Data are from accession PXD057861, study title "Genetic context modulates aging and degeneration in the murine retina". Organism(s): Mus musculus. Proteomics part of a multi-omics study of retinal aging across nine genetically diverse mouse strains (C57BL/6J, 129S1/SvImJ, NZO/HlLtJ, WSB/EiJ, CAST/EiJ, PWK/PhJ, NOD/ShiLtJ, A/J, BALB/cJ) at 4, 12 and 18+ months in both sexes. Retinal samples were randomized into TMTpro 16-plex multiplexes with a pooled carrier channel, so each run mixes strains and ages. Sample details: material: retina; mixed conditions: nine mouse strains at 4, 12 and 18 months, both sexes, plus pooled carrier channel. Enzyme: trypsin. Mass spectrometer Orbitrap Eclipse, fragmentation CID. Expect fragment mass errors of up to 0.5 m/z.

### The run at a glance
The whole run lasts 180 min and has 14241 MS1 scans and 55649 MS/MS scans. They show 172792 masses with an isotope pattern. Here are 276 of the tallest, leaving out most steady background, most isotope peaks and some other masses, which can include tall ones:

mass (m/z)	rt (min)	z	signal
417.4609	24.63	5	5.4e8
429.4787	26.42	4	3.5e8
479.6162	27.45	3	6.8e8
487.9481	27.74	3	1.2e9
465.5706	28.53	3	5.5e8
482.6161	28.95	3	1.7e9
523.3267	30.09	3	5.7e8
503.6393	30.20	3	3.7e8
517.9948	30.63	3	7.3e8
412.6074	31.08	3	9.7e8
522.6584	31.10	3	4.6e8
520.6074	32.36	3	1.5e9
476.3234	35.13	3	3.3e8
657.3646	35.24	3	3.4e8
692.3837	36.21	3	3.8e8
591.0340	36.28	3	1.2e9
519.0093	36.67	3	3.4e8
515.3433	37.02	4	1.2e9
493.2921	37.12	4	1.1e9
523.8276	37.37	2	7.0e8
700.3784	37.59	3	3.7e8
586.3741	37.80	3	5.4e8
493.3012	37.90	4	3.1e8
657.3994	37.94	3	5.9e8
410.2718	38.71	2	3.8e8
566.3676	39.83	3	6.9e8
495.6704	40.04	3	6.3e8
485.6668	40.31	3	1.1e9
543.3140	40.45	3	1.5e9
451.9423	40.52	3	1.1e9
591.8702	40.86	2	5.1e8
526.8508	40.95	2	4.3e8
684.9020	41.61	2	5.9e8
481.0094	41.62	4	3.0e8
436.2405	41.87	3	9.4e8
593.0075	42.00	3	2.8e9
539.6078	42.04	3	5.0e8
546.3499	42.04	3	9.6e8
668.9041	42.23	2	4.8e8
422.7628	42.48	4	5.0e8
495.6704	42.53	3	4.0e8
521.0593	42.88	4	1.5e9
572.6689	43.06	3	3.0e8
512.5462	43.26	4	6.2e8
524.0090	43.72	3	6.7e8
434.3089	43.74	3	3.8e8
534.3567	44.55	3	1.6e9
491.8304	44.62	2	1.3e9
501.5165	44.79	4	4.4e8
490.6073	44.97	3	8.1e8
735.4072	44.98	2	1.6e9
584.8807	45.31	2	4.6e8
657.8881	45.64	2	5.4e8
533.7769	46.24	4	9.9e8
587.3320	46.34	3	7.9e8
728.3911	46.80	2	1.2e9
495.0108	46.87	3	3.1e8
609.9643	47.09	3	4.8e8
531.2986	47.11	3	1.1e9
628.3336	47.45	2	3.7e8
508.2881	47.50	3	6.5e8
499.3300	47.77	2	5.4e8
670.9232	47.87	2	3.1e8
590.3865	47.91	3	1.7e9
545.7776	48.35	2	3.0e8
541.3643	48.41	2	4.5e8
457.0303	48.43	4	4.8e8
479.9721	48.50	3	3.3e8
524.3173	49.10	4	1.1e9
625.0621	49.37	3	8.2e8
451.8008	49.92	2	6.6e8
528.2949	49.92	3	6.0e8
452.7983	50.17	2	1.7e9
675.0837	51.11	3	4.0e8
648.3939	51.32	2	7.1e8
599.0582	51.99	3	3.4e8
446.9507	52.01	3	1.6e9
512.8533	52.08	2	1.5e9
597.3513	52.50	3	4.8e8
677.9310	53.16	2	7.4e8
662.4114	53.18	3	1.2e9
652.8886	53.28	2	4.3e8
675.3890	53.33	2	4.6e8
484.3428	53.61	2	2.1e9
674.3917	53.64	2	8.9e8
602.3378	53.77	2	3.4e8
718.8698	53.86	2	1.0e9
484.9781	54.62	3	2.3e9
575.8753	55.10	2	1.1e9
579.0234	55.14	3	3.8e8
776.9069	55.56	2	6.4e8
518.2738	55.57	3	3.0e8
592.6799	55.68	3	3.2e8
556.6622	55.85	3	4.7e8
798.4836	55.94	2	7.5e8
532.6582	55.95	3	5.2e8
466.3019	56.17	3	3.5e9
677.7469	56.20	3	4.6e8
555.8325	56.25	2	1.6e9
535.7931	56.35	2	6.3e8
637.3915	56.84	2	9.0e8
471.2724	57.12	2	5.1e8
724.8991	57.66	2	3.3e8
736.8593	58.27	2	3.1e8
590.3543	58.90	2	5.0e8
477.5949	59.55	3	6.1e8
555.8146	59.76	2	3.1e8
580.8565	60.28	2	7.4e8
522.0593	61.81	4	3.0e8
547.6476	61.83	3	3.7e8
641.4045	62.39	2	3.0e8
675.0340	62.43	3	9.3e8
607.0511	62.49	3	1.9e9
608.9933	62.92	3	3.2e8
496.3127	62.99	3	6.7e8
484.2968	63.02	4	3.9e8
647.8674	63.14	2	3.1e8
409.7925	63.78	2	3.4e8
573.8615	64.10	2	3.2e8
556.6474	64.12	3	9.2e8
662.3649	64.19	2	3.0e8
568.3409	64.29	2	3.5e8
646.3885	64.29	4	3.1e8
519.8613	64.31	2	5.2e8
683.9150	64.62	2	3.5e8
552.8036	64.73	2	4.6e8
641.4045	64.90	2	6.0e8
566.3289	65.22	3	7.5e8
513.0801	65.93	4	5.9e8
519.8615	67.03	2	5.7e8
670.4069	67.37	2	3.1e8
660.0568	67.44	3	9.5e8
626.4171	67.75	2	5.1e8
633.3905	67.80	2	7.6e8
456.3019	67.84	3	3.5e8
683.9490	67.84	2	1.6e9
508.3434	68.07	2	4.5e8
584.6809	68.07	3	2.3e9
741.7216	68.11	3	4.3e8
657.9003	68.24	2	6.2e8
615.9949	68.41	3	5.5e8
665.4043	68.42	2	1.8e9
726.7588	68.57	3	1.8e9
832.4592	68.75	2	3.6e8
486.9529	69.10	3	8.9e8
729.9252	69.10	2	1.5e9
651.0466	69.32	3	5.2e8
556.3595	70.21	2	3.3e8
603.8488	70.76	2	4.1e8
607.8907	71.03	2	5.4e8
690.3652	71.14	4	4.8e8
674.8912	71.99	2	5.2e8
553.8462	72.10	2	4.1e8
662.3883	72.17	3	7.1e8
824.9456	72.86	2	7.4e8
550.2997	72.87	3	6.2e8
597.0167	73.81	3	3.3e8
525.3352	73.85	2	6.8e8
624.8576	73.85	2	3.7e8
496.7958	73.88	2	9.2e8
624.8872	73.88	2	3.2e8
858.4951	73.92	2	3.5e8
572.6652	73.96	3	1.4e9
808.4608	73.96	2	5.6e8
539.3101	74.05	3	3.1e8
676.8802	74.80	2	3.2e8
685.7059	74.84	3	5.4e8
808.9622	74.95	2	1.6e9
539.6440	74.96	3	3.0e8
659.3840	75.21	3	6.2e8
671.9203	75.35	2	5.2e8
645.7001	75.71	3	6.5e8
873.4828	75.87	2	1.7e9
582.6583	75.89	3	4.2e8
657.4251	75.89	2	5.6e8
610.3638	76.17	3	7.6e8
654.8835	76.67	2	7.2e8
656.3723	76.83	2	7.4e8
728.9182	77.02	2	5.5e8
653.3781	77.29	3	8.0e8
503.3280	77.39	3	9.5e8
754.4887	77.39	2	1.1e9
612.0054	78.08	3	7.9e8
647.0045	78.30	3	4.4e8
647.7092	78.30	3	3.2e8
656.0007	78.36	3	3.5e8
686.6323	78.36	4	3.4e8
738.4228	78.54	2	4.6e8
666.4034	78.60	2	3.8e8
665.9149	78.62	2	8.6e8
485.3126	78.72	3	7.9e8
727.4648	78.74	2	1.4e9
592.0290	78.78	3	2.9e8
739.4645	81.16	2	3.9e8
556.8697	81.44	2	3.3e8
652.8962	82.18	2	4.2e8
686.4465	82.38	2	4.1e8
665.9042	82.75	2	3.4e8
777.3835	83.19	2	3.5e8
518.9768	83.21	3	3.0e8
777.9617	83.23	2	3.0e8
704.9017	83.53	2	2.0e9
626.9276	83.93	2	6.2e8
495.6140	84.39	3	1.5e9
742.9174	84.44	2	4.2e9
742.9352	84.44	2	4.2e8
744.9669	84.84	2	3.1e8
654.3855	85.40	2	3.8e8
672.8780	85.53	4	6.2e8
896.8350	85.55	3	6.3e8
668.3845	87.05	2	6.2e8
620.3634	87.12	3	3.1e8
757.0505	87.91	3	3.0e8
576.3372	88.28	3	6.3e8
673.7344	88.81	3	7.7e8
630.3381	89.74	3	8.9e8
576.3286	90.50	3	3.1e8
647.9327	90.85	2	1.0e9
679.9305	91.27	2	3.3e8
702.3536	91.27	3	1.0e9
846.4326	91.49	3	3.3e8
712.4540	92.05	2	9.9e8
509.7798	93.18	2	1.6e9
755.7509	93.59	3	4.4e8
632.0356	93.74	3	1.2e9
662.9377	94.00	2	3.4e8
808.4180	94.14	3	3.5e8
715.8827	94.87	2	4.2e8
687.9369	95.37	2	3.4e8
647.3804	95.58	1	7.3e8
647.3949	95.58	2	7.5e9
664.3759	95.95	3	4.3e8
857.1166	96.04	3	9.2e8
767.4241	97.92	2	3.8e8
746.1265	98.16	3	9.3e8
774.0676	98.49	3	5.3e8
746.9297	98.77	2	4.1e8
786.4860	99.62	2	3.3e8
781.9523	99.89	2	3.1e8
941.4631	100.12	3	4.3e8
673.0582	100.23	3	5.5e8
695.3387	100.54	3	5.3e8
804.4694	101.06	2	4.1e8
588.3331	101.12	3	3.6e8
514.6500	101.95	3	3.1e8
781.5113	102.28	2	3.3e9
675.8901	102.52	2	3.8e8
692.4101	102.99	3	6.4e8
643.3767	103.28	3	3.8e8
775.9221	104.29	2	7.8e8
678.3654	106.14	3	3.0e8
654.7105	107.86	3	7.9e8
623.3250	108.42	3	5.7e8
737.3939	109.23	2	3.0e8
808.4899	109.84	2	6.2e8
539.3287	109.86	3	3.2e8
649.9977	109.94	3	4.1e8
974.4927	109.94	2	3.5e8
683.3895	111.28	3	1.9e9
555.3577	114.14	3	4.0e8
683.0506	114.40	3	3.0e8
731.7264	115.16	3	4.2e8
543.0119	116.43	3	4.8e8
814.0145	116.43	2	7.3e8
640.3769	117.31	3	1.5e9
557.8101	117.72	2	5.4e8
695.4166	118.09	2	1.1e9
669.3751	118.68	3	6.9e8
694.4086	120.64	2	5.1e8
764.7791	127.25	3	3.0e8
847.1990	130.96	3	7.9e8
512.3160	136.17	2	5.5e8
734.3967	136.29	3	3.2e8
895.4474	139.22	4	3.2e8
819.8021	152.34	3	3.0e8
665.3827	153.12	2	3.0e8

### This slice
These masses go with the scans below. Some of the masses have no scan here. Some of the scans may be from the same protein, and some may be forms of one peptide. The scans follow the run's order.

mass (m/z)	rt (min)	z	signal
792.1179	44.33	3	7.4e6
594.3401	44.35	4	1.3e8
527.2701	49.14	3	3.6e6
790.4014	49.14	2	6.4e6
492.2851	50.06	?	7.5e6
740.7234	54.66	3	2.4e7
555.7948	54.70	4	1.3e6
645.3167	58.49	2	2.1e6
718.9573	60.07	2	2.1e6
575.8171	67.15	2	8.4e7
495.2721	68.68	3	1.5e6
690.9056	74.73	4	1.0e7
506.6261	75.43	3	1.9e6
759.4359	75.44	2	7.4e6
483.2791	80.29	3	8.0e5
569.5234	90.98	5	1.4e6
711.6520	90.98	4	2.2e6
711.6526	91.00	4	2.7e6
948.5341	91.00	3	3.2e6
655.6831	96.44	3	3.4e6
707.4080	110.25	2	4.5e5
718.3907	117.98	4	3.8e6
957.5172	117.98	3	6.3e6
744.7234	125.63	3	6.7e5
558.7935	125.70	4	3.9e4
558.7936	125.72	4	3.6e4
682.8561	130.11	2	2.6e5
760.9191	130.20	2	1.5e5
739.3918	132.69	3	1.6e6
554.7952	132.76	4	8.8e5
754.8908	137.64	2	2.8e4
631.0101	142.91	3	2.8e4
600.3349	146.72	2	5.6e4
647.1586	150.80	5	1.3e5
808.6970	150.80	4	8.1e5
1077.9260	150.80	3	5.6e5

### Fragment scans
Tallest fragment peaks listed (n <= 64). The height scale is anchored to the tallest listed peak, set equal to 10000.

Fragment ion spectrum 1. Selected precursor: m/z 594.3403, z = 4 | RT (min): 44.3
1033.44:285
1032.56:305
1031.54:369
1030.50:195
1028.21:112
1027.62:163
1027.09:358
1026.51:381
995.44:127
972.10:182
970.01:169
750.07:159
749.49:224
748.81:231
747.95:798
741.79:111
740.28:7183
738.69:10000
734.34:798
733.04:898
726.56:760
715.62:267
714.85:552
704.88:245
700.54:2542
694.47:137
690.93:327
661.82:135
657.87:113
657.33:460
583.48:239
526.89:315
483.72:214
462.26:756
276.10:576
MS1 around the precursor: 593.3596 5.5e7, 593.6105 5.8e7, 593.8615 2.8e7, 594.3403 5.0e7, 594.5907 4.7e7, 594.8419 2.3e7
What each peak is: {"y2 +TR": 276.10, "y5^2 +K(tmtpro)EE": 483.72, "y9^2": 726.56, "b3^2 +(tmtpro)-AK(tmtpro)D": 462.26, "b4^2 +E": 526.89, "b5^2 +L": 583.48, "b7^2 +NE": 704.88, "b10^3 +K(tmtpro)EE": 700.54}
Proposed peptide: (tmtpro)-AK(tmtpro)DELNEK(tmtpro)EETR - firm, 99%
From: Retinaldehyde-binding protein 1 (Rlbp1, Q9Z275)

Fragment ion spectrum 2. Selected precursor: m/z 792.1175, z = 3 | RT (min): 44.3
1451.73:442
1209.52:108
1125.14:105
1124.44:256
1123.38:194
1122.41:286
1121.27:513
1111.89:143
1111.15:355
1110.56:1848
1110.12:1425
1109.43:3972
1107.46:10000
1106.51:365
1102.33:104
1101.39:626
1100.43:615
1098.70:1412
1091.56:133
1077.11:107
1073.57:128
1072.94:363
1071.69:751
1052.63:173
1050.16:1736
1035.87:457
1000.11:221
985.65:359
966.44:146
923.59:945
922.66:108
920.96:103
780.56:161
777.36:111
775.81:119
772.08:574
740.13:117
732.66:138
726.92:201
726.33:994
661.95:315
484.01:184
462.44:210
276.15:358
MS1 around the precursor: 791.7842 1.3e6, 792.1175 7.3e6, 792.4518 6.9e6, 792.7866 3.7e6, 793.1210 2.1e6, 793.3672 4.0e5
The same neutral mass as scan 1, at another charge and at about the same time. Shared peaks include scan 1's b3^2, y2 and y9^2.
What each peak is: {"y2 +TR": 276.15, "y8^2": 661.95, "y9 +E": 1451.73, "y9^2": 726.33, "y11^2 +K(tmtpro)D": 1000.11, "b3 +(tmtpro)-AK(tmtpro)D": 923.59, "b3^2": 462.44, "b4 +E": 1052.63, "b9^2": 985.65, "b10^2 +E": 1050.16, "b11^2 +T": 1100.43}
Proposed peptide: (tmtpro)-AK(tmtpro)DELNEK(tmtpro)EETR - firm, 99%
From: Retinaldehyde-binding protein 1 (Rlbp1, Q9Z275)

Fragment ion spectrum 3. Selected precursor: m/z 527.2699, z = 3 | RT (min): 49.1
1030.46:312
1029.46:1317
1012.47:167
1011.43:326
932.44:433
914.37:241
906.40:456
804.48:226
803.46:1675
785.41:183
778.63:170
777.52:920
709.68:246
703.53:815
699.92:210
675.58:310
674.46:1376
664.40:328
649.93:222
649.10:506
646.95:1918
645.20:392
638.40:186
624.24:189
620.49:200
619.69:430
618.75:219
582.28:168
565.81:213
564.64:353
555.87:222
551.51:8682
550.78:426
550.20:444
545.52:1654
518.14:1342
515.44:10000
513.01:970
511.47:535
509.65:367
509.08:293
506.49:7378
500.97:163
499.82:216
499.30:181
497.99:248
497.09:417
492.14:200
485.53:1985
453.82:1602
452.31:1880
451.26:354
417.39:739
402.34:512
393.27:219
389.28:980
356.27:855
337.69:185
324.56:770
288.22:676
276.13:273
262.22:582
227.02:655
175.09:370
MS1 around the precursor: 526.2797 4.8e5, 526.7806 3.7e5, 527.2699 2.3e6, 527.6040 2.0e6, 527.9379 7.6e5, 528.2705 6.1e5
What each peak is: {"y1 +R": 175.09, "y2 +L": 288.22, "y3 +E": 417.39, "y4 +Q": 545.52, "y5 +E": 674.46, "y6 +E": 803.46, "y6^2": 402.34, "y7 +E": 932.44, "y8 +P": 1029.46, "y8^2": 515.44, "b1 +(tmtpro)-M(ox)": 452.31, "b2 +V": 551.51, "b4 +PE": 777.52, "b4^2": 389.28, "b5 +E": 906.40, "b5^2": 453.82, "b6^2 +E": 518.14, "b8^2 +QE": 646.95, "b9^2 +L": 703.53, "y8-18^2": 506.49, "y5 13C": 675.58, "b4 13C": 778.63, "y6 13C": 804.48, "y8 13C": 1030.46}
Proposed peptide: (tmtpro)-M(ox)VPEEEQELR - firm, 99%
From: Retinaldehyde-binding protein 1 (Rlbp1, Q9Z275)

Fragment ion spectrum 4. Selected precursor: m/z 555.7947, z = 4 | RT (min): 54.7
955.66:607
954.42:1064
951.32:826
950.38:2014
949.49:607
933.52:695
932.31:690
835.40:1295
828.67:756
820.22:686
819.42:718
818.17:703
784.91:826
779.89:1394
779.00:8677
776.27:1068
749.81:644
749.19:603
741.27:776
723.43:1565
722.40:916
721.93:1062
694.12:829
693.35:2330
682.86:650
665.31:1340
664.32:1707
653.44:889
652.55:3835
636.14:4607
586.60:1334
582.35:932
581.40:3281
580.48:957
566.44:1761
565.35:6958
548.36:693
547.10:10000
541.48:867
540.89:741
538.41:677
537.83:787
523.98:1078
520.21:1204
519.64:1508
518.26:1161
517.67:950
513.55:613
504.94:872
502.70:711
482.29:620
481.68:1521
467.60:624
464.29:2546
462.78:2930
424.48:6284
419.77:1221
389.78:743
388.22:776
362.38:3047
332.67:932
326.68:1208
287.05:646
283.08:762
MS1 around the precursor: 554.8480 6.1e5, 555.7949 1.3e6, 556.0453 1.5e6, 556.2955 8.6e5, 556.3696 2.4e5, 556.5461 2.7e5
What each peak is: {"y3 +C(cam)ER": 464.29, "y4 +T": 565.35, "y5 +V": 664.32, "y5^2": 332.67, "y6^2 +N": 389.78, "y7 +G": 835.40, "y8 +D": 950.38, "y11^2 +ADK(tmtpro)": 784.91, "b2 +(tmtpro)-YL": 581.40, "b3 +A": 652.55, "b4 +A": 723.43, "b4^2": 362.38, "b6^2 +DK(tmtpro)": 636.14, "b7^2 +D": 693.35, "b8^2 +G": 721.93, "b9^2 +N": 779.00, "b10^2 +V": 828.67, "y4 13C": 566.44, "b2 13C": 582.35, "b3 13C": 653.44, "y8 13C": 951.32}
Proposed peptide: (tmtpro)-YLAADK(tmtpro)DGNVTC(cam)ER - firm, 99%
From: Fascin (Fscn1, Q61553)

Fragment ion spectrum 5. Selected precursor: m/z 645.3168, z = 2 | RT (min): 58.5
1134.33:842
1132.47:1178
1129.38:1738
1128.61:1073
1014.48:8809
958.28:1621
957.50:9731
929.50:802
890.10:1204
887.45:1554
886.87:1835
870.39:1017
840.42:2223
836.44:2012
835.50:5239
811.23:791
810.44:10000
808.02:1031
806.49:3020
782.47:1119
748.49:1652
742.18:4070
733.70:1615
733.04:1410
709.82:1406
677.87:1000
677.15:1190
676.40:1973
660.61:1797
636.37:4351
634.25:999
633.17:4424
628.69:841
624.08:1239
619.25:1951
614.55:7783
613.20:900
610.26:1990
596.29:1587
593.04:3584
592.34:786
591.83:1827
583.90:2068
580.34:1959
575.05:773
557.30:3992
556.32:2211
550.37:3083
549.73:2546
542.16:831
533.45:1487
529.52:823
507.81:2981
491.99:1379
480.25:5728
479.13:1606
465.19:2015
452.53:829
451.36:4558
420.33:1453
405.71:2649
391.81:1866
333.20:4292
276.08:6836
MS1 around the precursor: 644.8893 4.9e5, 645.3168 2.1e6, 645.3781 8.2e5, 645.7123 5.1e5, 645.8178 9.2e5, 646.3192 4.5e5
What each peak is: {"y2 +PC(cam)": 276.08, "y3 +G": 333.20, "y4 +F": 480.25, "y6 +PV": 676.40, "y8 +HG": 870.39, "b1 +(tmtpro)-D": 420.33, "b2 +H": 557.30, "b5 +GPV": 810.44, "b6 +F": 957.50, "b7 +G": 1014.48, "b3-18": 596.29, "a5": 782.47, "a6": 929.50, "precursor-18^2": 636.37}
Proposed peptide: (tmtpro)-DHGPVFGPC(cam) - firm, 99%
From: Retinaldehyde-binding protein 1 (Rlbp1, Q9Z275)

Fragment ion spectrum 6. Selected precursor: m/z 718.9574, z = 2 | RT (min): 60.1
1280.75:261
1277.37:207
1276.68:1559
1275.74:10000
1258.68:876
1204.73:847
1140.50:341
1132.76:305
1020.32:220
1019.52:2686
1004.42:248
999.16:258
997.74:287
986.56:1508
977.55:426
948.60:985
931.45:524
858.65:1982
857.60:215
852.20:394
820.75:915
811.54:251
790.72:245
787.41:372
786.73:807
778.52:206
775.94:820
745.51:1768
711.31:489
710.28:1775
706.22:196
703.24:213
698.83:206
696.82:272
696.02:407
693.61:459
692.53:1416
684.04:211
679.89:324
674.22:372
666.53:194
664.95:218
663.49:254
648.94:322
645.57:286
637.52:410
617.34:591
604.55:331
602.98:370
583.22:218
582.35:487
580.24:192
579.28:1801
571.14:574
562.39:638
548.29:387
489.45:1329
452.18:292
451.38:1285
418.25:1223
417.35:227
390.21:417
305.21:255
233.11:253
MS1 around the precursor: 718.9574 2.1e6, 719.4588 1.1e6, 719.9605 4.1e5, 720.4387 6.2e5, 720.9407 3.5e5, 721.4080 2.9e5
What each peak is: {"y1 +K(tmtpro)": 451.38, "y2 +Q": 579.28, "y3 +I": 692.53, "y4 +Q": 820.75, "y5 +Q": 948.60, "y6 +A": 1019.52, "b1 +(tmtpro)-L": 418.25, "b2 +A": 489.45, "b3 +Q": 617.34, "b4 +Q": 745.51, "b5 +I": 858.65, "b6 +Q": 986.56, "y2-17": 562.39, "a1": 390.21, "precursor-18^2": 710.28, "y1 13C": 452.18, "y2 13C": 580.24, "y3 13C": 693.61}
Proposed peptide: (tmtpro)-LAQQIQK(tmtpro) - firm, 99%
From: Eukaryotic initiation factor 4A-I (Eif4a1, P60843) (or a close relative)

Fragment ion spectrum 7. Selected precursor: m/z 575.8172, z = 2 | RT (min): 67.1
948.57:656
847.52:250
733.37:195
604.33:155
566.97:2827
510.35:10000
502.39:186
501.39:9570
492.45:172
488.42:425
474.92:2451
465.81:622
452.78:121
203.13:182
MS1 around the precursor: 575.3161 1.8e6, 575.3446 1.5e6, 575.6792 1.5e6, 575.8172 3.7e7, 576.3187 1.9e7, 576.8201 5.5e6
What each peak is: {"y2 +AL": 203.13, "b3 +(tmtpro)-AEV": 604.33, "b4 +E": 733.37, "b5 +N": 847.52, "b6 +T": 948.57, "b6^2": 474.92, "precursor-18^2": 566.97}
Proposed peptide: (tmtpro)-AEVENTAL - good, 90%
From: Retinaldehyde-binding protein 1 (Rlbp1, Q9Z275)

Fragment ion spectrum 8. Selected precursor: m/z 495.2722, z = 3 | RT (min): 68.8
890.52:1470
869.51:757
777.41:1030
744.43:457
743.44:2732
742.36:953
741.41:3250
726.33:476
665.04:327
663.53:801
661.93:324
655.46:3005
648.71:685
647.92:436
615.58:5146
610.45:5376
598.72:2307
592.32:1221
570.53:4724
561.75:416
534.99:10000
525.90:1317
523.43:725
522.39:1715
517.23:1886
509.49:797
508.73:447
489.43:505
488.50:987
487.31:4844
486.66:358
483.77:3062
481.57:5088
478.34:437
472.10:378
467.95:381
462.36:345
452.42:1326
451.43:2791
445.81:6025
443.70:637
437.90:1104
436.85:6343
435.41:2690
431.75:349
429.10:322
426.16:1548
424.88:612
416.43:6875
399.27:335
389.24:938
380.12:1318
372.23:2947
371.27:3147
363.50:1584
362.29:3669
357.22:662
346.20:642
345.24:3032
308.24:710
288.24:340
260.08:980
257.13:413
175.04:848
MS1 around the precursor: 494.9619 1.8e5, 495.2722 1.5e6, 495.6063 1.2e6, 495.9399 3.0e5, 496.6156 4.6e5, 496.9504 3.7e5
What each peak is: {"y1 +R": 175.04, "y2 +L": 288.24, "y3 +G": 345.24, "y4 +A": 416.43, "y5 +A": 487.31, "y6^2 +Q": 308.24, "y7 +Q": 743.44, "b1 +(tmtpro)-G": 362.29, "b2 +F": 509.49, "b3 +T": 610.45, "b4 +M": 741.41, "b5 +Q": 869.51, "b5^2": 435.41, "b7^2 +QA": 534.99, "b8^2 +A": 570.53, "b9^2 +G": 598.72, "b10^2 +L": 655.46, "y4-17": 399.27, "b3-18": 592.32, "b7-18^2": 525.90, "b4 13C": 742.36, "y7 13C": 744.43}
Proposed peptide: (tmtpro)-GFTMQQAAGLR - firm, 99%
From: Retinaldehyde-binding protein 1 (Rlbp1, Q9Z275)

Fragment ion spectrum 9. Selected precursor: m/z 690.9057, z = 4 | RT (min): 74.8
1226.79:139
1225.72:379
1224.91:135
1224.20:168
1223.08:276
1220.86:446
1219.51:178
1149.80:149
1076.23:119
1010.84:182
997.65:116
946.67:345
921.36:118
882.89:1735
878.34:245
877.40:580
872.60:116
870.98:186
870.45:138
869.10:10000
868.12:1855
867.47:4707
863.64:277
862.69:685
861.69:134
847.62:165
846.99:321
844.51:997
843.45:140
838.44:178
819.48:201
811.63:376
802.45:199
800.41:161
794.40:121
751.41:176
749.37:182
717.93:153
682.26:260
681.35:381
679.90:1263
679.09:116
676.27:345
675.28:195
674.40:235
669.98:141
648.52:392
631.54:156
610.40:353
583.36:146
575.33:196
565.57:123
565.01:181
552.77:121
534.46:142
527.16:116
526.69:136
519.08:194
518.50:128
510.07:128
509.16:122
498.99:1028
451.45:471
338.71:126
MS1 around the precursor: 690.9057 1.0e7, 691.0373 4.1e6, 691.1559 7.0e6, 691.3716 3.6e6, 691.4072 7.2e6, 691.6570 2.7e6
What each peak is: {"y1 +K(tmtpro)": 451.45, "y3^2 +LK(tmtpro)": 498.99, "y6^2 +PSD": 648.52, "y9^2 +GLR": 811.63, "y10^2 +A": 846.99, "y12^2 +QA": 946.67, "y13^3 +Q": 674.40, "b3 +(tmtpro)-GFT": 610.40, "y11^2 or b14^2": 882.89}
Proposed peptide: (tmtpro)-GFTMQQAAGLRPSDLK(tmtpro)K(tmtpro) - firm, 99%
From: Retinaldehyde-binding protein 1 (Rlbp1, Q9Z275)

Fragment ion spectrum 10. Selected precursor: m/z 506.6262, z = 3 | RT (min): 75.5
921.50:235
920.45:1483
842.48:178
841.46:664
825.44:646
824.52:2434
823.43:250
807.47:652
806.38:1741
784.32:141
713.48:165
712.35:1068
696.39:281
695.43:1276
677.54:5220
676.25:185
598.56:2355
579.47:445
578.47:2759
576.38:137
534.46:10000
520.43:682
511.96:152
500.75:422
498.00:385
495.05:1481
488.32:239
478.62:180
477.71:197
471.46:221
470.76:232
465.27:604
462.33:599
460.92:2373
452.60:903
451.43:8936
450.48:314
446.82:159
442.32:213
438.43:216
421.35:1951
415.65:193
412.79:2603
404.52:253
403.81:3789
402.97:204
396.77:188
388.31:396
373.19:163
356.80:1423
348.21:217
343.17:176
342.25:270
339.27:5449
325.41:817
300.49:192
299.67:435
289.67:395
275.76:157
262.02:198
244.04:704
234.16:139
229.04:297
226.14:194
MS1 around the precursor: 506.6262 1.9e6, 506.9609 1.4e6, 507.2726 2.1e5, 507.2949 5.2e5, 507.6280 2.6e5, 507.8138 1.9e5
What each peak is: {"y1 +K(tmtpro)": 451.43, "y2 +F": 598.56, "y3 +N": 712.35, "y3^2": 356.80, "y4 +E": 841.46, "y4^2": 421.35, "y5^2 +V": 470.76, "b1 +(tmtpro)-C(cam)": 465.27, "b2 +I": 578.47, "b3 +V": 677.54, "b3^2": 339.27, "b4 +E": 806.38, "b4^2": 403.81, "b5 +N": 920.45, "b5^2": 460.92, "b6^2 +F": 534.46, "y3-17": 695.43, "y4-17": 824.52, "y1 13C": 452.60, "b2 13C": 579.47, "y3-17 13C": 696.39, "y3 13C": 713.48, "b4 13C": 807.47, "y4-17 13C": 825.44, "y4 13C": 842.48, "b5 13C": 921.50}
Proposed peptide: (tmtpro)-C(cam)IVENFK(tmtpro) - firm, 99%
From: Retinaldehyde-binding protein 1 (Rlbp1, Q9Z275)

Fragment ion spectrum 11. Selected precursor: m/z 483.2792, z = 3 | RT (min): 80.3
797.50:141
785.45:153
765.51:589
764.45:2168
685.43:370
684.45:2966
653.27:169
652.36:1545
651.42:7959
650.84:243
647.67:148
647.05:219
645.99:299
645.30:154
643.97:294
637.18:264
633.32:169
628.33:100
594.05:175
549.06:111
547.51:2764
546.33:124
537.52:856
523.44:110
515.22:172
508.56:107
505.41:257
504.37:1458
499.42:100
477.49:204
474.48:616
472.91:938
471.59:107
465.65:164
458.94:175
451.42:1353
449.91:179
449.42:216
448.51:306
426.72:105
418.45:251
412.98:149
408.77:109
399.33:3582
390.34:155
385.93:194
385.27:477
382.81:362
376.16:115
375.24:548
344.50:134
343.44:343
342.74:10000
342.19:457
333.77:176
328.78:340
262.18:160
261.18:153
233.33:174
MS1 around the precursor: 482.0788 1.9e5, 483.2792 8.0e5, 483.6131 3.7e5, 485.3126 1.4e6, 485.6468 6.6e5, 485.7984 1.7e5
What each peak is: {"y3 +ISR": 375.24, "y4 +E": 504.37, "y5 +F": 651.42, "y6 +I": 764.45, "y6^2": 382.81, "y7^2 +H": 451.42, "b1 +(tmtpro)-I": 418.45, "b2 +E": 547.51, "b3 +H": 684.45, "b3^2": 342.74, "b4^2 +I": 399.33, "b5^2 +F": 472.91, "b6^2 +E": 537.52, "y3 13C": 376.16, "y4 13C": 505.41, "y5 13C": 652.36, "b3 13C": 685.43, "y6 13C": 765.51}
Proposed peptide: (tmtpro)-IEHIFEISR - firm, 99%
From: Astrocytic phosphoprotein PEA-15 (Pea15, Q62048)

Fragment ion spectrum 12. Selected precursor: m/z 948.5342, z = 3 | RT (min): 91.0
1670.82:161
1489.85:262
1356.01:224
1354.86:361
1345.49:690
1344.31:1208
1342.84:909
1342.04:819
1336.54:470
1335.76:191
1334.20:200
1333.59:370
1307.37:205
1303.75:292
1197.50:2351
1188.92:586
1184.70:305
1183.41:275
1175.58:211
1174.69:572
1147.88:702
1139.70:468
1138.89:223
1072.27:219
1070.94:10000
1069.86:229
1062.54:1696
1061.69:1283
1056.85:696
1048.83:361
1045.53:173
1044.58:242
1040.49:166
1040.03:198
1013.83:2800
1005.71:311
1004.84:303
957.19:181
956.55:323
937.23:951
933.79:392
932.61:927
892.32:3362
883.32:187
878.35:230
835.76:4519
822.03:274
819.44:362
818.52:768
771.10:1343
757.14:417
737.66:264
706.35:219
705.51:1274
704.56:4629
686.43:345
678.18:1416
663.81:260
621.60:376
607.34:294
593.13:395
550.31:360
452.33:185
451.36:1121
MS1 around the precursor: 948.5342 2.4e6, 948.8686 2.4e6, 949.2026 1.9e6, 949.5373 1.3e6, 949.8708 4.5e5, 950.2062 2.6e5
What each peak is: {"y1 +K(tmtpro)": 451.36, "y2 +V": 550.31, "y3 +G": 607.34, "y4 +P": 704.56, "y5 +N": 818.52, "y6 +N": 932.61, "y7 +E": 1061.69, "y8 +I": 1174.69, "y9 +E": 1303.75, "y10 +W": 1489.85, "b1 +(tmtpro)-K(tmtpro)": 737.66, "b5": 1184.70, "b5^2": 593.13, "b6^2 +G": 621.60, "b7 +L": 1354.86, "b7^2": 678.18, "b8^2 +W": 771.10, "b9^2 +E": 835.76, "b10^2 +I": 892.32, "b11^2 +E": 956.55, "b12^2 +N": 1013.83, "b13^2 +N": 1070.94, "b15^2 +PG": 1147.88, "b16^2 +V": 1197.50, "y4-18": 686.43, "y7-17": 1044.58, "y1 13C": 452.33, "y4 13C": 705.51, "y5 13C": 819.44, "y6 13C": 933.79, "y7-17 13C": 1045.53, "y8 13C": 1175.58, "b7 13C": 1356.01}
Proposed peptide: (tmtpro)-K(tmtpro)GFNEGLWEIENNPGVK(tmtpro) - firm, 99%
From: Hepatoma-derived growth factor-related protein 3 (Hdgfl3, Q9JMG7)

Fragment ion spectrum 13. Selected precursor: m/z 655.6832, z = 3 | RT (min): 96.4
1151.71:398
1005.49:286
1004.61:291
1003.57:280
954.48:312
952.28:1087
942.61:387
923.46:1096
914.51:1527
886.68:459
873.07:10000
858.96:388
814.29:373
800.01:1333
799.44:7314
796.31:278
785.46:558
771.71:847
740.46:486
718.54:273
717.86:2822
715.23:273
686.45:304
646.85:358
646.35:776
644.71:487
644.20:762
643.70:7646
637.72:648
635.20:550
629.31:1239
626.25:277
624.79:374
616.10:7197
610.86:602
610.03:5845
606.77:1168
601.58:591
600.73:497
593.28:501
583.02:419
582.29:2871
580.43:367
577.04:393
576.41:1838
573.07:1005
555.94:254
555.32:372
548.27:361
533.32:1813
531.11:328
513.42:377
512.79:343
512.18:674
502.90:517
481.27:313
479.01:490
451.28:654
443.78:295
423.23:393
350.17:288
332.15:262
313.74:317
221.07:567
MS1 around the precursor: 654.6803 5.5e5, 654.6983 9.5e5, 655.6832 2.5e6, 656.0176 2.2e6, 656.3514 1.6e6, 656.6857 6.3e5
What each peak is: {"y2 +TT": 221.07, "y6": 814.29, "y7 +Q": 942.61, "b3 +(tmtpro)-AIH": 626.25, "b5 +FI": 886.68, "b7 +HQ": 1151.71, "b7^2": 576.41, "b9^2 +PW": 717.86, "b10^2 +Y": 799.44, "b10^3": 533.32, "b11^2 +F": 873.07, "b11^3": 582.29, "b12^2 +T": 923.46, "b12-18^2": 914.51, "b12^3 or b8-18^2": 616.10}
Proposed peptide: (tmtpro)-AIHFIHQPWYFTT - firm, 99%
From: Retinaldehyde-binding protein 1 (Rlbp1, Q9Z275)

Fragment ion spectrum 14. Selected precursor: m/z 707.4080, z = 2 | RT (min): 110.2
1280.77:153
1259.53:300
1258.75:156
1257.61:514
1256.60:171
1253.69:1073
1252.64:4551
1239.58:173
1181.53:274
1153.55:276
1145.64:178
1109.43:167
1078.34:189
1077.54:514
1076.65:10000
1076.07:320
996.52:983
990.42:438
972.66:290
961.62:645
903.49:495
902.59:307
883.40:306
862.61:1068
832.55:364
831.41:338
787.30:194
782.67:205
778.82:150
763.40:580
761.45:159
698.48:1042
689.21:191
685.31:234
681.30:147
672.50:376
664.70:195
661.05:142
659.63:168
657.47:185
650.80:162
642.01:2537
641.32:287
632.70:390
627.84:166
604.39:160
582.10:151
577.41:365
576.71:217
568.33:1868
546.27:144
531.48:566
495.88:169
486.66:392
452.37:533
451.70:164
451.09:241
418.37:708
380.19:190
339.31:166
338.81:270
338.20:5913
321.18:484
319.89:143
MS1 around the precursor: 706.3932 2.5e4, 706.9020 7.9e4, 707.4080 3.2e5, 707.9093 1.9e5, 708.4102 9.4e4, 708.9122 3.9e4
What each peak is: {"y2 +YR": 338.20, "y7": 883.40, "y8 +L": 996.52, "b1 +(tmtpro)-L": 418.37, "b2 +L": 531.48, "b4 +TM": 763.40, "b5 +V": 862.61, "b6 +V": 961.62, "b7 +D": 1076.65, "y2-17": 321.18, "precursor-18^2": 698.48, "b7 13C": 1077.54}
Proposed peptide: (tmtpro)-LLTMVVDYR - firm, 99%
From: Astrocytic phosphoprotein PEA-15 (Pea15, Q62048)

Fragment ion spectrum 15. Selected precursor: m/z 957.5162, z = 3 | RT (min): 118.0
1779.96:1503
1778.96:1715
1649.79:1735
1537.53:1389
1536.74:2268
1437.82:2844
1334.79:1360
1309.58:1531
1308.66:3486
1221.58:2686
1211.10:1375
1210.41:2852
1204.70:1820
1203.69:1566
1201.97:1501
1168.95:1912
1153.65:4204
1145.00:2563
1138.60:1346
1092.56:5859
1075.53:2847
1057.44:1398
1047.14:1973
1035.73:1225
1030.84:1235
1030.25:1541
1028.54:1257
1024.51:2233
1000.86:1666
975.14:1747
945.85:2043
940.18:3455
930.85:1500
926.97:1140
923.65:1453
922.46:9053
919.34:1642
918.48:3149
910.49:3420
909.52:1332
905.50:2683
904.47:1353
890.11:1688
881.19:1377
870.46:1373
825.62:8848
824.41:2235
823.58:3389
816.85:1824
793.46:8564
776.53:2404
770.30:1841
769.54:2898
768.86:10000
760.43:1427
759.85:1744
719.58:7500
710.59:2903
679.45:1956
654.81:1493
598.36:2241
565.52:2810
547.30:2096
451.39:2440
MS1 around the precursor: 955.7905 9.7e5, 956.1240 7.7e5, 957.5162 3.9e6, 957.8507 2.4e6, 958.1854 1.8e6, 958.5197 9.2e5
What each peak is: {"y1 +K(tmtpro)": 451.39, "y2 +N": 565.52, "y3 +N": 679.45, "y4 +N": 793.46, "y5 +E": 922.46, "y6 +L": 1035.73, "y7 +G": 1092.56, "y8 +E": 1221.58, "y9 +I": 1334.79, "b4": 823.58, "b5 +S": 910.49, "b7 +NN": 1138.60, "b9 +GI": 1308.66, "b10 +E": 1437.82, "b10^2": 719.58, "b11 +V": 1536.74, "b11^2": 768.86, "b12 +I": 1649.79, "b12^2": 825.62, "b13 +E": 1778.96, "b13^2": 890.11, "b14^2 +G": 918.48, "b15^2 +L": 975.14, "b18^2 +ENN": 1153.65, "y5-18": 904.47, "y5-17": 905.50, "y7-17": 1075.53, "y8-18": 1203.69, "y8-17": 1204.70, "b11-18^2": 759.85, "b13-18^2": 881.19, "b14-18^2": 909.52, "b2 or y2-18": 547.30, "b3 or b10-18^2": 710.59, "b6 or y16^2": 1024.51, "b4 13C": 824.41, "y5 13C": 923.65, "b9 13C": 1309.58, "b13 13C": 1779.96}
Proposed peptide: (tmtpro)-ELYLSNNGIEVIEGLENNNK(tmtpro) - firm, 99%
From: Protein phosphatase 1 regulatory subunit 7 (Ppp1r7, Q3UM45)

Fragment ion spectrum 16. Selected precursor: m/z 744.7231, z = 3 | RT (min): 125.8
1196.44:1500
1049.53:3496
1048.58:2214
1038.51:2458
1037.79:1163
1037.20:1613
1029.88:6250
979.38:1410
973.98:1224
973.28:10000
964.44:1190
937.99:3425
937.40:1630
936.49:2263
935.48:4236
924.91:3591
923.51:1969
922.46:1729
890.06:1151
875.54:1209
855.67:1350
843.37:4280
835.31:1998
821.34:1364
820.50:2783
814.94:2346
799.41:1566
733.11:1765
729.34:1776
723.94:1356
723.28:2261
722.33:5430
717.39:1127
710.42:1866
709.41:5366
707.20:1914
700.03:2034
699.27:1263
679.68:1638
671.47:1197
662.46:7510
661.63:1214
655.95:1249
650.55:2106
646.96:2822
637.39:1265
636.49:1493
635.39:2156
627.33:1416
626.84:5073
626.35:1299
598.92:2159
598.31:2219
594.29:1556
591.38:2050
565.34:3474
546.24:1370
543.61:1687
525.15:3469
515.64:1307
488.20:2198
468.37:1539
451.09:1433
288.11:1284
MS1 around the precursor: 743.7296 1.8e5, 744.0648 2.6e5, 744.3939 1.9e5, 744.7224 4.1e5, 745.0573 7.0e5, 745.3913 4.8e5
What each peak is: {"y2 +LR": 288.11, "y4 +EA": 488.20, "y5 +M(ox)": 635.39, "y6 +S": 722.33, "y8 +SL": 922.46, "b2 +(tmtpro)-LQ": 546.24, "b3 +Y": 709.41, "b5 +PE": 935.48, "b6 +L": 1048.58, "b8^2 +FD": 655.95, "b9^2 +S": 699.27, "b11^2 +LS": 799.41, "b14^2 +M(ox)EA": 973.28, "b15^2 +L": 1029.88, "b8-18^2": 646.96, "b3 13C": 710.42, "y6 13C": 723.28, "b5 13C": 936.49}
Proposed peptide: (tmtpro)-LQYPELFDSLSM(ox)EALR - good, 90%
From: Retinaldehyde-binding protein 1 (Rlbp1, Q9Z275)

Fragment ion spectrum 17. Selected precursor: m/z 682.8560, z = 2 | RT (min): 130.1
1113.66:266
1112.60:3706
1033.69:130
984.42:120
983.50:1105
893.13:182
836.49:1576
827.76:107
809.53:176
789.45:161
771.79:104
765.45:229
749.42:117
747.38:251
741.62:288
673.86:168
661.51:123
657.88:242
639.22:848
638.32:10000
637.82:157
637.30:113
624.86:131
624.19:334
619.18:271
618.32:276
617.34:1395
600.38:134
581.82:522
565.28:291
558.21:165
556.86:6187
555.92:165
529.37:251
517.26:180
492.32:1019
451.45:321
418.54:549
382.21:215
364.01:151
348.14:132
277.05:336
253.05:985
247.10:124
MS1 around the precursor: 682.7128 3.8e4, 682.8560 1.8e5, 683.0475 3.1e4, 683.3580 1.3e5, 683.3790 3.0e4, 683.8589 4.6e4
What each peak is: {"y2 +YA": 253.05, "y3 +E": 382.21, "y4 +F": 529.37, "b1 +(tmtpro)-I": 418.54, "b4 +AEF": 765.45, "b5 +A": 836.49, "b6 +F": 983.50, "b7 +E": 1112.60, "b6 13C": 984.42, "b7 13C": 1113.66}
Proposed peptide: (tmtpro)-IAEFAFEYA - firm, 99%
From: Isocitrate dehydrogenase [NAD] subunit alpha, mitochondrial (Idh3a, Q9D6R2)

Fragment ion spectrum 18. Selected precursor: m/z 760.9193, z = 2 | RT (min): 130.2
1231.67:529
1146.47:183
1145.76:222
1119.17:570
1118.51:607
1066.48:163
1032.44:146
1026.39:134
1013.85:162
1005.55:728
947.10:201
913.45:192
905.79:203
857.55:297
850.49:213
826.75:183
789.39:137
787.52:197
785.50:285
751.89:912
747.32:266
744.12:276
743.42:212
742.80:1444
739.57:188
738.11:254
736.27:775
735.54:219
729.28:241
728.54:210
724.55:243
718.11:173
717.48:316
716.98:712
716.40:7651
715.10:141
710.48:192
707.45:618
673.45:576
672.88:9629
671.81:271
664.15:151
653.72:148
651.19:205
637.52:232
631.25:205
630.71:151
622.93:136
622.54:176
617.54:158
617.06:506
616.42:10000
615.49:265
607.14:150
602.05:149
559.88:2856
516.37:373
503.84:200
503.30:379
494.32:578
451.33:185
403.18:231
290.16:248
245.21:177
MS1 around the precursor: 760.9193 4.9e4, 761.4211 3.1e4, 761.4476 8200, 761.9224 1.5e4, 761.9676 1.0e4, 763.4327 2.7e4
What each peak is: {"y3 +LSA": 290.16, "y4 +L": 403.18, "y5 +L": 516.37, "y8 +PTA": 785.50, "b4": 736.27, "b7 +PTA": 1005.55, "b8 +L": 1118.51, "b9 +L": 1231.67, "precursor-18^2": 751.89}
Proposed peptide: (tmtpro)-DMANPTALLLSA - good, 90%
From: Isocitrate dehydrogenase [NAD] subunit alpha, mitochondrial (Idh3a, Q9D6R2)

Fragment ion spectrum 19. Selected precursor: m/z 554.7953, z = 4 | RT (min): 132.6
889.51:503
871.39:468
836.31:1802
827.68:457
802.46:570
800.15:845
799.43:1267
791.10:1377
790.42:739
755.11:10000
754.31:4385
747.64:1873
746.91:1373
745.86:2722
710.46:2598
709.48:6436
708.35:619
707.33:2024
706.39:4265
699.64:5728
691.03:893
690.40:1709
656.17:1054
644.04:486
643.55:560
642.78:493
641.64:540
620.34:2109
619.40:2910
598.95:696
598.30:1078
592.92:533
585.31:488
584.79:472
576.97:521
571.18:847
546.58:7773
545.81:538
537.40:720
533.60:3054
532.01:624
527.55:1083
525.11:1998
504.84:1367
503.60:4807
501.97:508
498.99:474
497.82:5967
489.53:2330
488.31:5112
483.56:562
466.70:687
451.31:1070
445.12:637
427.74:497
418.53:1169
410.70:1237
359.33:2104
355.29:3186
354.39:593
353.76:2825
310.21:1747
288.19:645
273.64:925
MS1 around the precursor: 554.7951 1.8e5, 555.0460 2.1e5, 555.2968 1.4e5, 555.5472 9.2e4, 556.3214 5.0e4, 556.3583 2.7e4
Against scan 16, this peptide measures about 16.00 Da lighter. Shared peaks include that scan's b3, b8^2, b9^2, b11^2, y2 and y4. Shifted by that mass: that scan's y5 to 619.40, y6 to 706.39.
What each peak is: {"y2 +LR": 288.19, "y3 +A": 359.33, "y4 +E": 488.31, "y5 +M": 619.40, "y5^2": 310.21, "y6 +S": 706.39, "y6^2": 353.76, "y10^2": 584.79, "y13^2 +PEL": 754.31, "y14^2 +Y": 836.31, "b3 +(tmtpro)-LQY": 709.48, "b3^2": 355.29, "b8^2": 656.17, "b9^2 +S": 699.64, "b11^2 +LS": 799.43, "y7-17": 802.46, "y8-17": 889.51, "b9-18^2": 690.40, "y6 13C": 707.33, "b3 13C": 710.46}
Proposed peptide: (tmtpro)-LQYPELFDSLSMEALR - firm, 99%
From: Retinaldehyde-binding protein 1 (Rlbp1, Q9Z275)

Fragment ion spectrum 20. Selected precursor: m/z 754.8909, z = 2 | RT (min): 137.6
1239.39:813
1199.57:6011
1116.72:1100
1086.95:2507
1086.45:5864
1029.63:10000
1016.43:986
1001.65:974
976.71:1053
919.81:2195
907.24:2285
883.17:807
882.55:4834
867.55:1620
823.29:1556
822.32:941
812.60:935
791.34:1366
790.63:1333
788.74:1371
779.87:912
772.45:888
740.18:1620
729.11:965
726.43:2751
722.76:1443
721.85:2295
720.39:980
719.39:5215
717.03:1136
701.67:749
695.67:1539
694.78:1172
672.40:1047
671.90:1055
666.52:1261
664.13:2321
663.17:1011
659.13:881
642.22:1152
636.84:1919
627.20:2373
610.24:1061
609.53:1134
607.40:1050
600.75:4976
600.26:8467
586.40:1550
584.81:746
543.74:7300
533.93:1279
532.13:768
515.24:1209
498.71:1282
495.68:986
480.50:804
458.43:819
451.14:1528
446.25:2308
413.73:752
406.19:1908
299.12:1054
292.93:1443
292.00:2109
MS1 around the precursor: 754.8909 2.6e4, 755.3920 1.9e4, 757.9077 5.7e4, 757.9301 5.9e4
What each peak is: {"y5": 627.20, "b3 +(tmtpro)-EVW": 719.39, "b4 +Y": 882.55, "b5 +F": 1029.63, "b6 +G": 1086.45, "b7 +L": 1199.57, "y5-17": 610.24, "b2-18": 515.24, "b3-18": 701.67, "a1 or y3-17": 406.19, "b3 13C": 720.39}
Proposed peptide: (tmtpro)-EVWYFGLQY - firm, 99%
From: Ezrin (Ezr, P26040)

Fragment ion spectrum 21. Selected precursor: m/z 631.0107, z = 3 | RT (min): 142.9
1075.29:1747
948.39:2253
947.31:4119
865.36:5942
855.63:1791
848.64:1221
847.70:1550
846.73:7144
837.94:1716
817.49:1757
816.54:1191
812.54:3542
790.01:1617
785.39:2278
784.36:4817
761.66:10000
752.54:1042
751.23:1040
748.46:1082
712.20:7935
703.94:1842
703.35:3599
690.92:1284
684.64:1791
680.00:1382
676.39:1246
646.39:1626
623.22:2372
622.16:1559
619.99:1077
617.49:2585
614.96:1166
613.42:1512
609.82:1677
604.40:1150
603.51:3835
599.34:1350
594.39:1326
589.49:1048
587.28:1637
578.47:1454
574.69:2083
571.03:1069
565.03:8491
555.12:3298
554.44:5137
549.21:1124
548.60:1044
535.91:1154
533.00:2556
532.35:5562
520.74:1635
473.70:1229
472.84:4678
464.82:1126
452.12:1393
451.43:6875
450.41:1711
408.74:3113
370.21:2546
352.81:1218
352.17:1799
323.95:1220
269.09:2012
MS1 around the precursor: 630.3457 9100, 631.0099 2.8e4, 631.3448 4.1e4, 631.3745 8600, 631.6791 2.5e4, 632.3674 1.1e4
What each peak is: {"y2 +SY": 269.09, "y3 +T": 370.21, "y7": 784.36, "y8 +Y": 947.31, "y9 +Q": 1075.29, "b3 +(tmtpro)-VLE": 646.39, "b4 +G": 703.35, "b5 +L": 816.54, "b7^2 +QY": 554.44, "b9^2 +PF": 676.39, "b10^2 +A": 712.20, "b11^2 +V": 761.66, "b13^2 +TS": 855.63, "b11-18^2": 752.54, "b13-18^2": 846.73, "y3-18 or b4^2": 352.17, "y7 13C": 785.39, "y8 13C": 948.39}
Proposed peptide: (tmtpro)-VLEGLQYPFAVTSY - good, 90%
From: Nidogen-1 (Nid1, P10493)

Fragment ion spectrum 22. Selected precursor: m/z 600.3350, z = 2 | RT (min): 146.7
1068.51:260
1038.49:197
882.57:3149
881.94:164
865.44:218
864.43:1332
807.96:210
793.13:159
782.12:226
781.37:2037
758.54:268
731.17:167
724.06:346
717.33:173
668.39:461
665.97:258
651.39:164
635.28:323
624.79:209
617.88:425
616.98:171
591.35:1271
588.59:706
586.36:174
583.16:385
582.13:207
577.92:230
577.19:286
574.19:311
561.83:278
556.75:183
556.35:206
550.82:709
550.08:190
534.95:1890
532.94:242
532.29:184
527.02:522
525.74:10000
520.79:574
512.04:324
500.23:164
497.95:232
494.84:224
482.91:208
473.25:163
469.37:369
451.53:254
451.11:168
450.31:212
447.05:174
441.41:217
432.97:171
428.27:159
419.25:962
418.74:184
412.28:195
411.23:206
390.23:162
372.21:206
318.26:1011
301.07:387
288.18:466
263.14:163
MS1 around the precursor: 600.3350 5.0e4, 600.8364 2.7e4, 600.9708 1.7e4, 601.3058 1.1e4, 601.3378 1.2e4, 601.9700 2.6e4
What each peak is: {"y2 +WL": 318.26, "y3 +T": 419.25, "b3 +(tmtpro)-ESF": 668.39, "b4 +L": 781.37, "b5 +T": 882.57, "b6 +W": 1068.51, "b5-18": 864.43, "precursor-18^2": 591.35, "b5-18 13C": 865.44}
Proposed peptide: (tmtpro)-ESFLTWL - good, 95%
From: Transcriptional coactivator YAP1 (Yap1, P46938)

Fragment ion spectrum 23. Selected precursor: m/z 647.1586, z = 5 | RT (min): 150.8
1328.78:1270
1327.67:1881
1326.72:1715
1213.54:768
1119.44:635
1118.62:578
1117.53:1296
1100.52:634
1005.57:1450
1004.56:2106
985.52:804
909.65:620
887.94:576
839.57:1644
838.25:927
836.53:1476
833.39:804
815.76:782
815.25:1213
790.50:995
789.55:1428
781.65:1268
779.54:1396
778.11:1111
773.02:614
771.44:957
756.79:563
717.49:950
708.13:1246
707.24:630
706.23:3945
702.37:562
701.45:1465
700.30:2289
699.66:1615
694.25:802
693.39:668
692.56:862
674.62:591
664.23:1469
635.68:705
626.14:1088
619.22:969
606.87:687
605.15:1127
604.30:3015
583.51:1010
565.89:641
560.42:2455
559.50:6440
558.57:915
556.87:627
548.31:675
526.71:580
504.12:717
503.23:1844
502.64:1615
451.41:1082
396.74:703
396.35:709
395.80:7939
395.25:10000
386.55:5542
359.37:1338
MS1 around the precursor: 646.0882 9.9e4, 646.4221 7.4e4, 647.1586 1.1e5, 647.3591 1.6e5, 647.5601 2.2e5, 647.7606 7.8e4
What each peak is: {"y1 +K(tmtpro)": 451.41, "y4 +PSG": 692.56, "y5 +P": 789.55, "y5^2": 395.25, "y8^2 +DLL": 565.89, "y11^2 +GNL": 708.13, "y12^2 +F": 781.65, "y13^2 +L": 838.25, "b3 +(tmtpro)-AEV": 604.30, "b4 +L": 717.49, "b4^2": 359.37, "b7 +DDG": 1004.56, "b8 +L": 1117.53, "b8^2": 559.50, "b12^2": 779.54, "b14^2 +LF": 909.65, "y5-18": 771.44, "b3 13C": 605.15, "b7 13C": 1005.57, "b8 13C": 1118.62}
Proposed peptide: (tmtpro)-AEVLDDGLPEDVLFGNLDLLPPSGK(tmtpro) - firm, 99%
From: Cell cycle and apoptosis regulator protein 2 (Ccar2, Q8VDP4)

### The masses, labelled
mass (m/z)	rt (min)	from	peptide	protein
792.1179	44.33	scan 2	(tmtpro)-AK(tmtpro)DELNEK(tmtpro)EETR	Rlbp1
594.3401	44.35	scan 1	(tmtpro)-AK(tmtpro)DELNEK(tmtpro)EETR	Rlbp1
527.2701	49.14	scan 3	(tmtpro)-M(ox)VPEEEQELR	Rlbp1
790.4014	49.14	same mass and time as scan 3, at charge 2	(tmtpro)-M(ox)VPEEEQELR	Rlbp1
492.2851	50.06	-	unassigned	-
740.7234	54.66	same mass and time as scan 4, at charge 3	(tmtpro)-YLAADK(tmtpro)DGNVTC(cam)ER	Fscn1
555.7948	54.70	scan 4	(tmtpro)-YLAADK(tmtpro)DGNVTC(cam)ER	Fscn1
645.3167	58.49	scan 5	(tmtpro)-DHGPVFGPC(cam)	Rlbp1
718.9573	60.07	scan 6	(tmtpro)-LAQQIQK(tmtpro)	Eif4a1 (or a close relative)
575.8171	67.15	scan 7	(tmtpro)-AEVENTAL	Rlbp1
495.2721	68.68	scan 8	(tmtpro)-GFTMQQAAGLR	Rlbp1
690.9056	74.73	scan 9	(tmtpro)-GFTMQQAAGLRPSDLK(tmtpro)K(tmtpro)	Rlbp1
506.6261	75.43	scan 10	(tmtpro)-C(cam)IVENFK(tmtpro)	Rlbp1
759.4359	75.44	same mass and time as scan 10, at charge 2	(tmtpro)-C(cam)IVENFK(tmtpro)	Rlbp1
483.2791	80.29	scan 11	(tmtpro)-IEHIFEISR	Pea15
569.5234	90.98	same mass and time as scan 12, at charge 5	(tmtpro)-K(tmtpro)GFNEGLWEIENNPGVK(tmtpro)	Hdgfl3
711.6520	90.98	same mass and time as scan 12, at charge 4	(tmtpro)-K(tmtpro)GFNEGLWEIENNPGVK(tmtpro)	Hdgfl3
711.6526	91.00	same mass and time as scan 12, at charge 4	(tmtpro)-K(tmtpro)GFNEGLWEIENNPGVK(tmtpro)	Hdgfl3
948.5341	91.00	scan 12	(tmtpro)-K(tmtpro)GFNEGLWEIENNPGVK(tmtpro)	Hdgfl3
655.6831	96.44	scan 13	(tmtpro)-AIHFIHQPWYFTT	Rlbp1
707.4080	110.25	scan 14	(tmtpro)-LLTMVVDYR	Pea15
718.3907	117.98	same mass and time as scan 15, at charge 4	(tmtpro)-ELYLSNNGIEVIEGLENNNK(tmtpro)	Ppp1r7
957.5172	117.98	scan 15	(tmtpro)-ELYLSNNGIEVIEGLENNNK(tmtpro)	Ppp1r7
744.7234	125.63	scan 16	(tmtpro)-LQYPELFDSLSM(ox)EALR	Rlbp1
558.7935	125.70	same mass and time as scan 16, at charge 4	(tmtpro)-LQYPELFDSLSM(ox)EALR	Rlbp1
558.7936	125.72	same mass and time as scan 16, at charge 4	(tmtpro)-LQYPELFDSLSM(ox)EALR	Rlbp1
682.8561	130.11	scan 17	(tmtpro)-IAEFAFEYA	Idh3a
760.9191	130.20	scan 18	(tmtpro)-DMANPTALLLSA	Idh3a
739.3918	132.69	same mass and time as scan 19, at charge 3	(tmtpro)-LQYPELFDSLSMEALR	Rlbp1
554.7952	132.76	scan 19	(tmtpro)-LQYPELFDSLSMEALR	Rlbp1
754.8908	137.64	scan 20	(tmtpro)-EVWYFGLQY	Ezr
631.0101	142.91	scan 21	(tmtpro)-VLEGLQYPFAVTSY	Nid1
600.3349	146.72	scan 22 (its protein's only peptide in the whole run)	(tmtpro)-ESFLTWL	Yap1 (rests on one peptide)
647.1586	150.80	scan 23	(tmtpro)-AEVLDDGLPEDVLFGNLDLLPPSGK(tmtpro)	Ccar2
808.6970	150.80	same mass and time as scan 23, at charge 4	(tmtpro)-AEVLDDGLPEDVLFGNLDLLPPSGK(tmtpro)	Ccar2
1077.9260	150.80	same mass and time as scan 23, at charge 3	(tmtpro)-AEVLDDGLPEDVLFGNLDLLPPSGK(tmtpro)	Ccar2

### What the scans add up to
- Scans 1, 2, 3, 5, 7, 8, 9, 10, 13, 16 and 19: 9 peptides of Retinaldehyde-binding protein 1 (Rlbp1, Q9Z275). These scans cover residues 10-19, 29-37, 48-59, 122-137, 199-222, 237-249 and 310-317 of its 317 residues.
- Scans 11 and 14: 2 peptides of Astrocytic phosphoprotein PEA-15 (Pea15, Q62048). These scans cover residues 63-71 and 75-83 of its 130 residues.
- Scans 17 and 18: 2 peptides of Isocitrate dehydrogenase [NAD] subunit alpha, mitochondrial (Idh3a, Q9D6R2). These scans cover residues 179-187 and 300-311 of its 366 residues.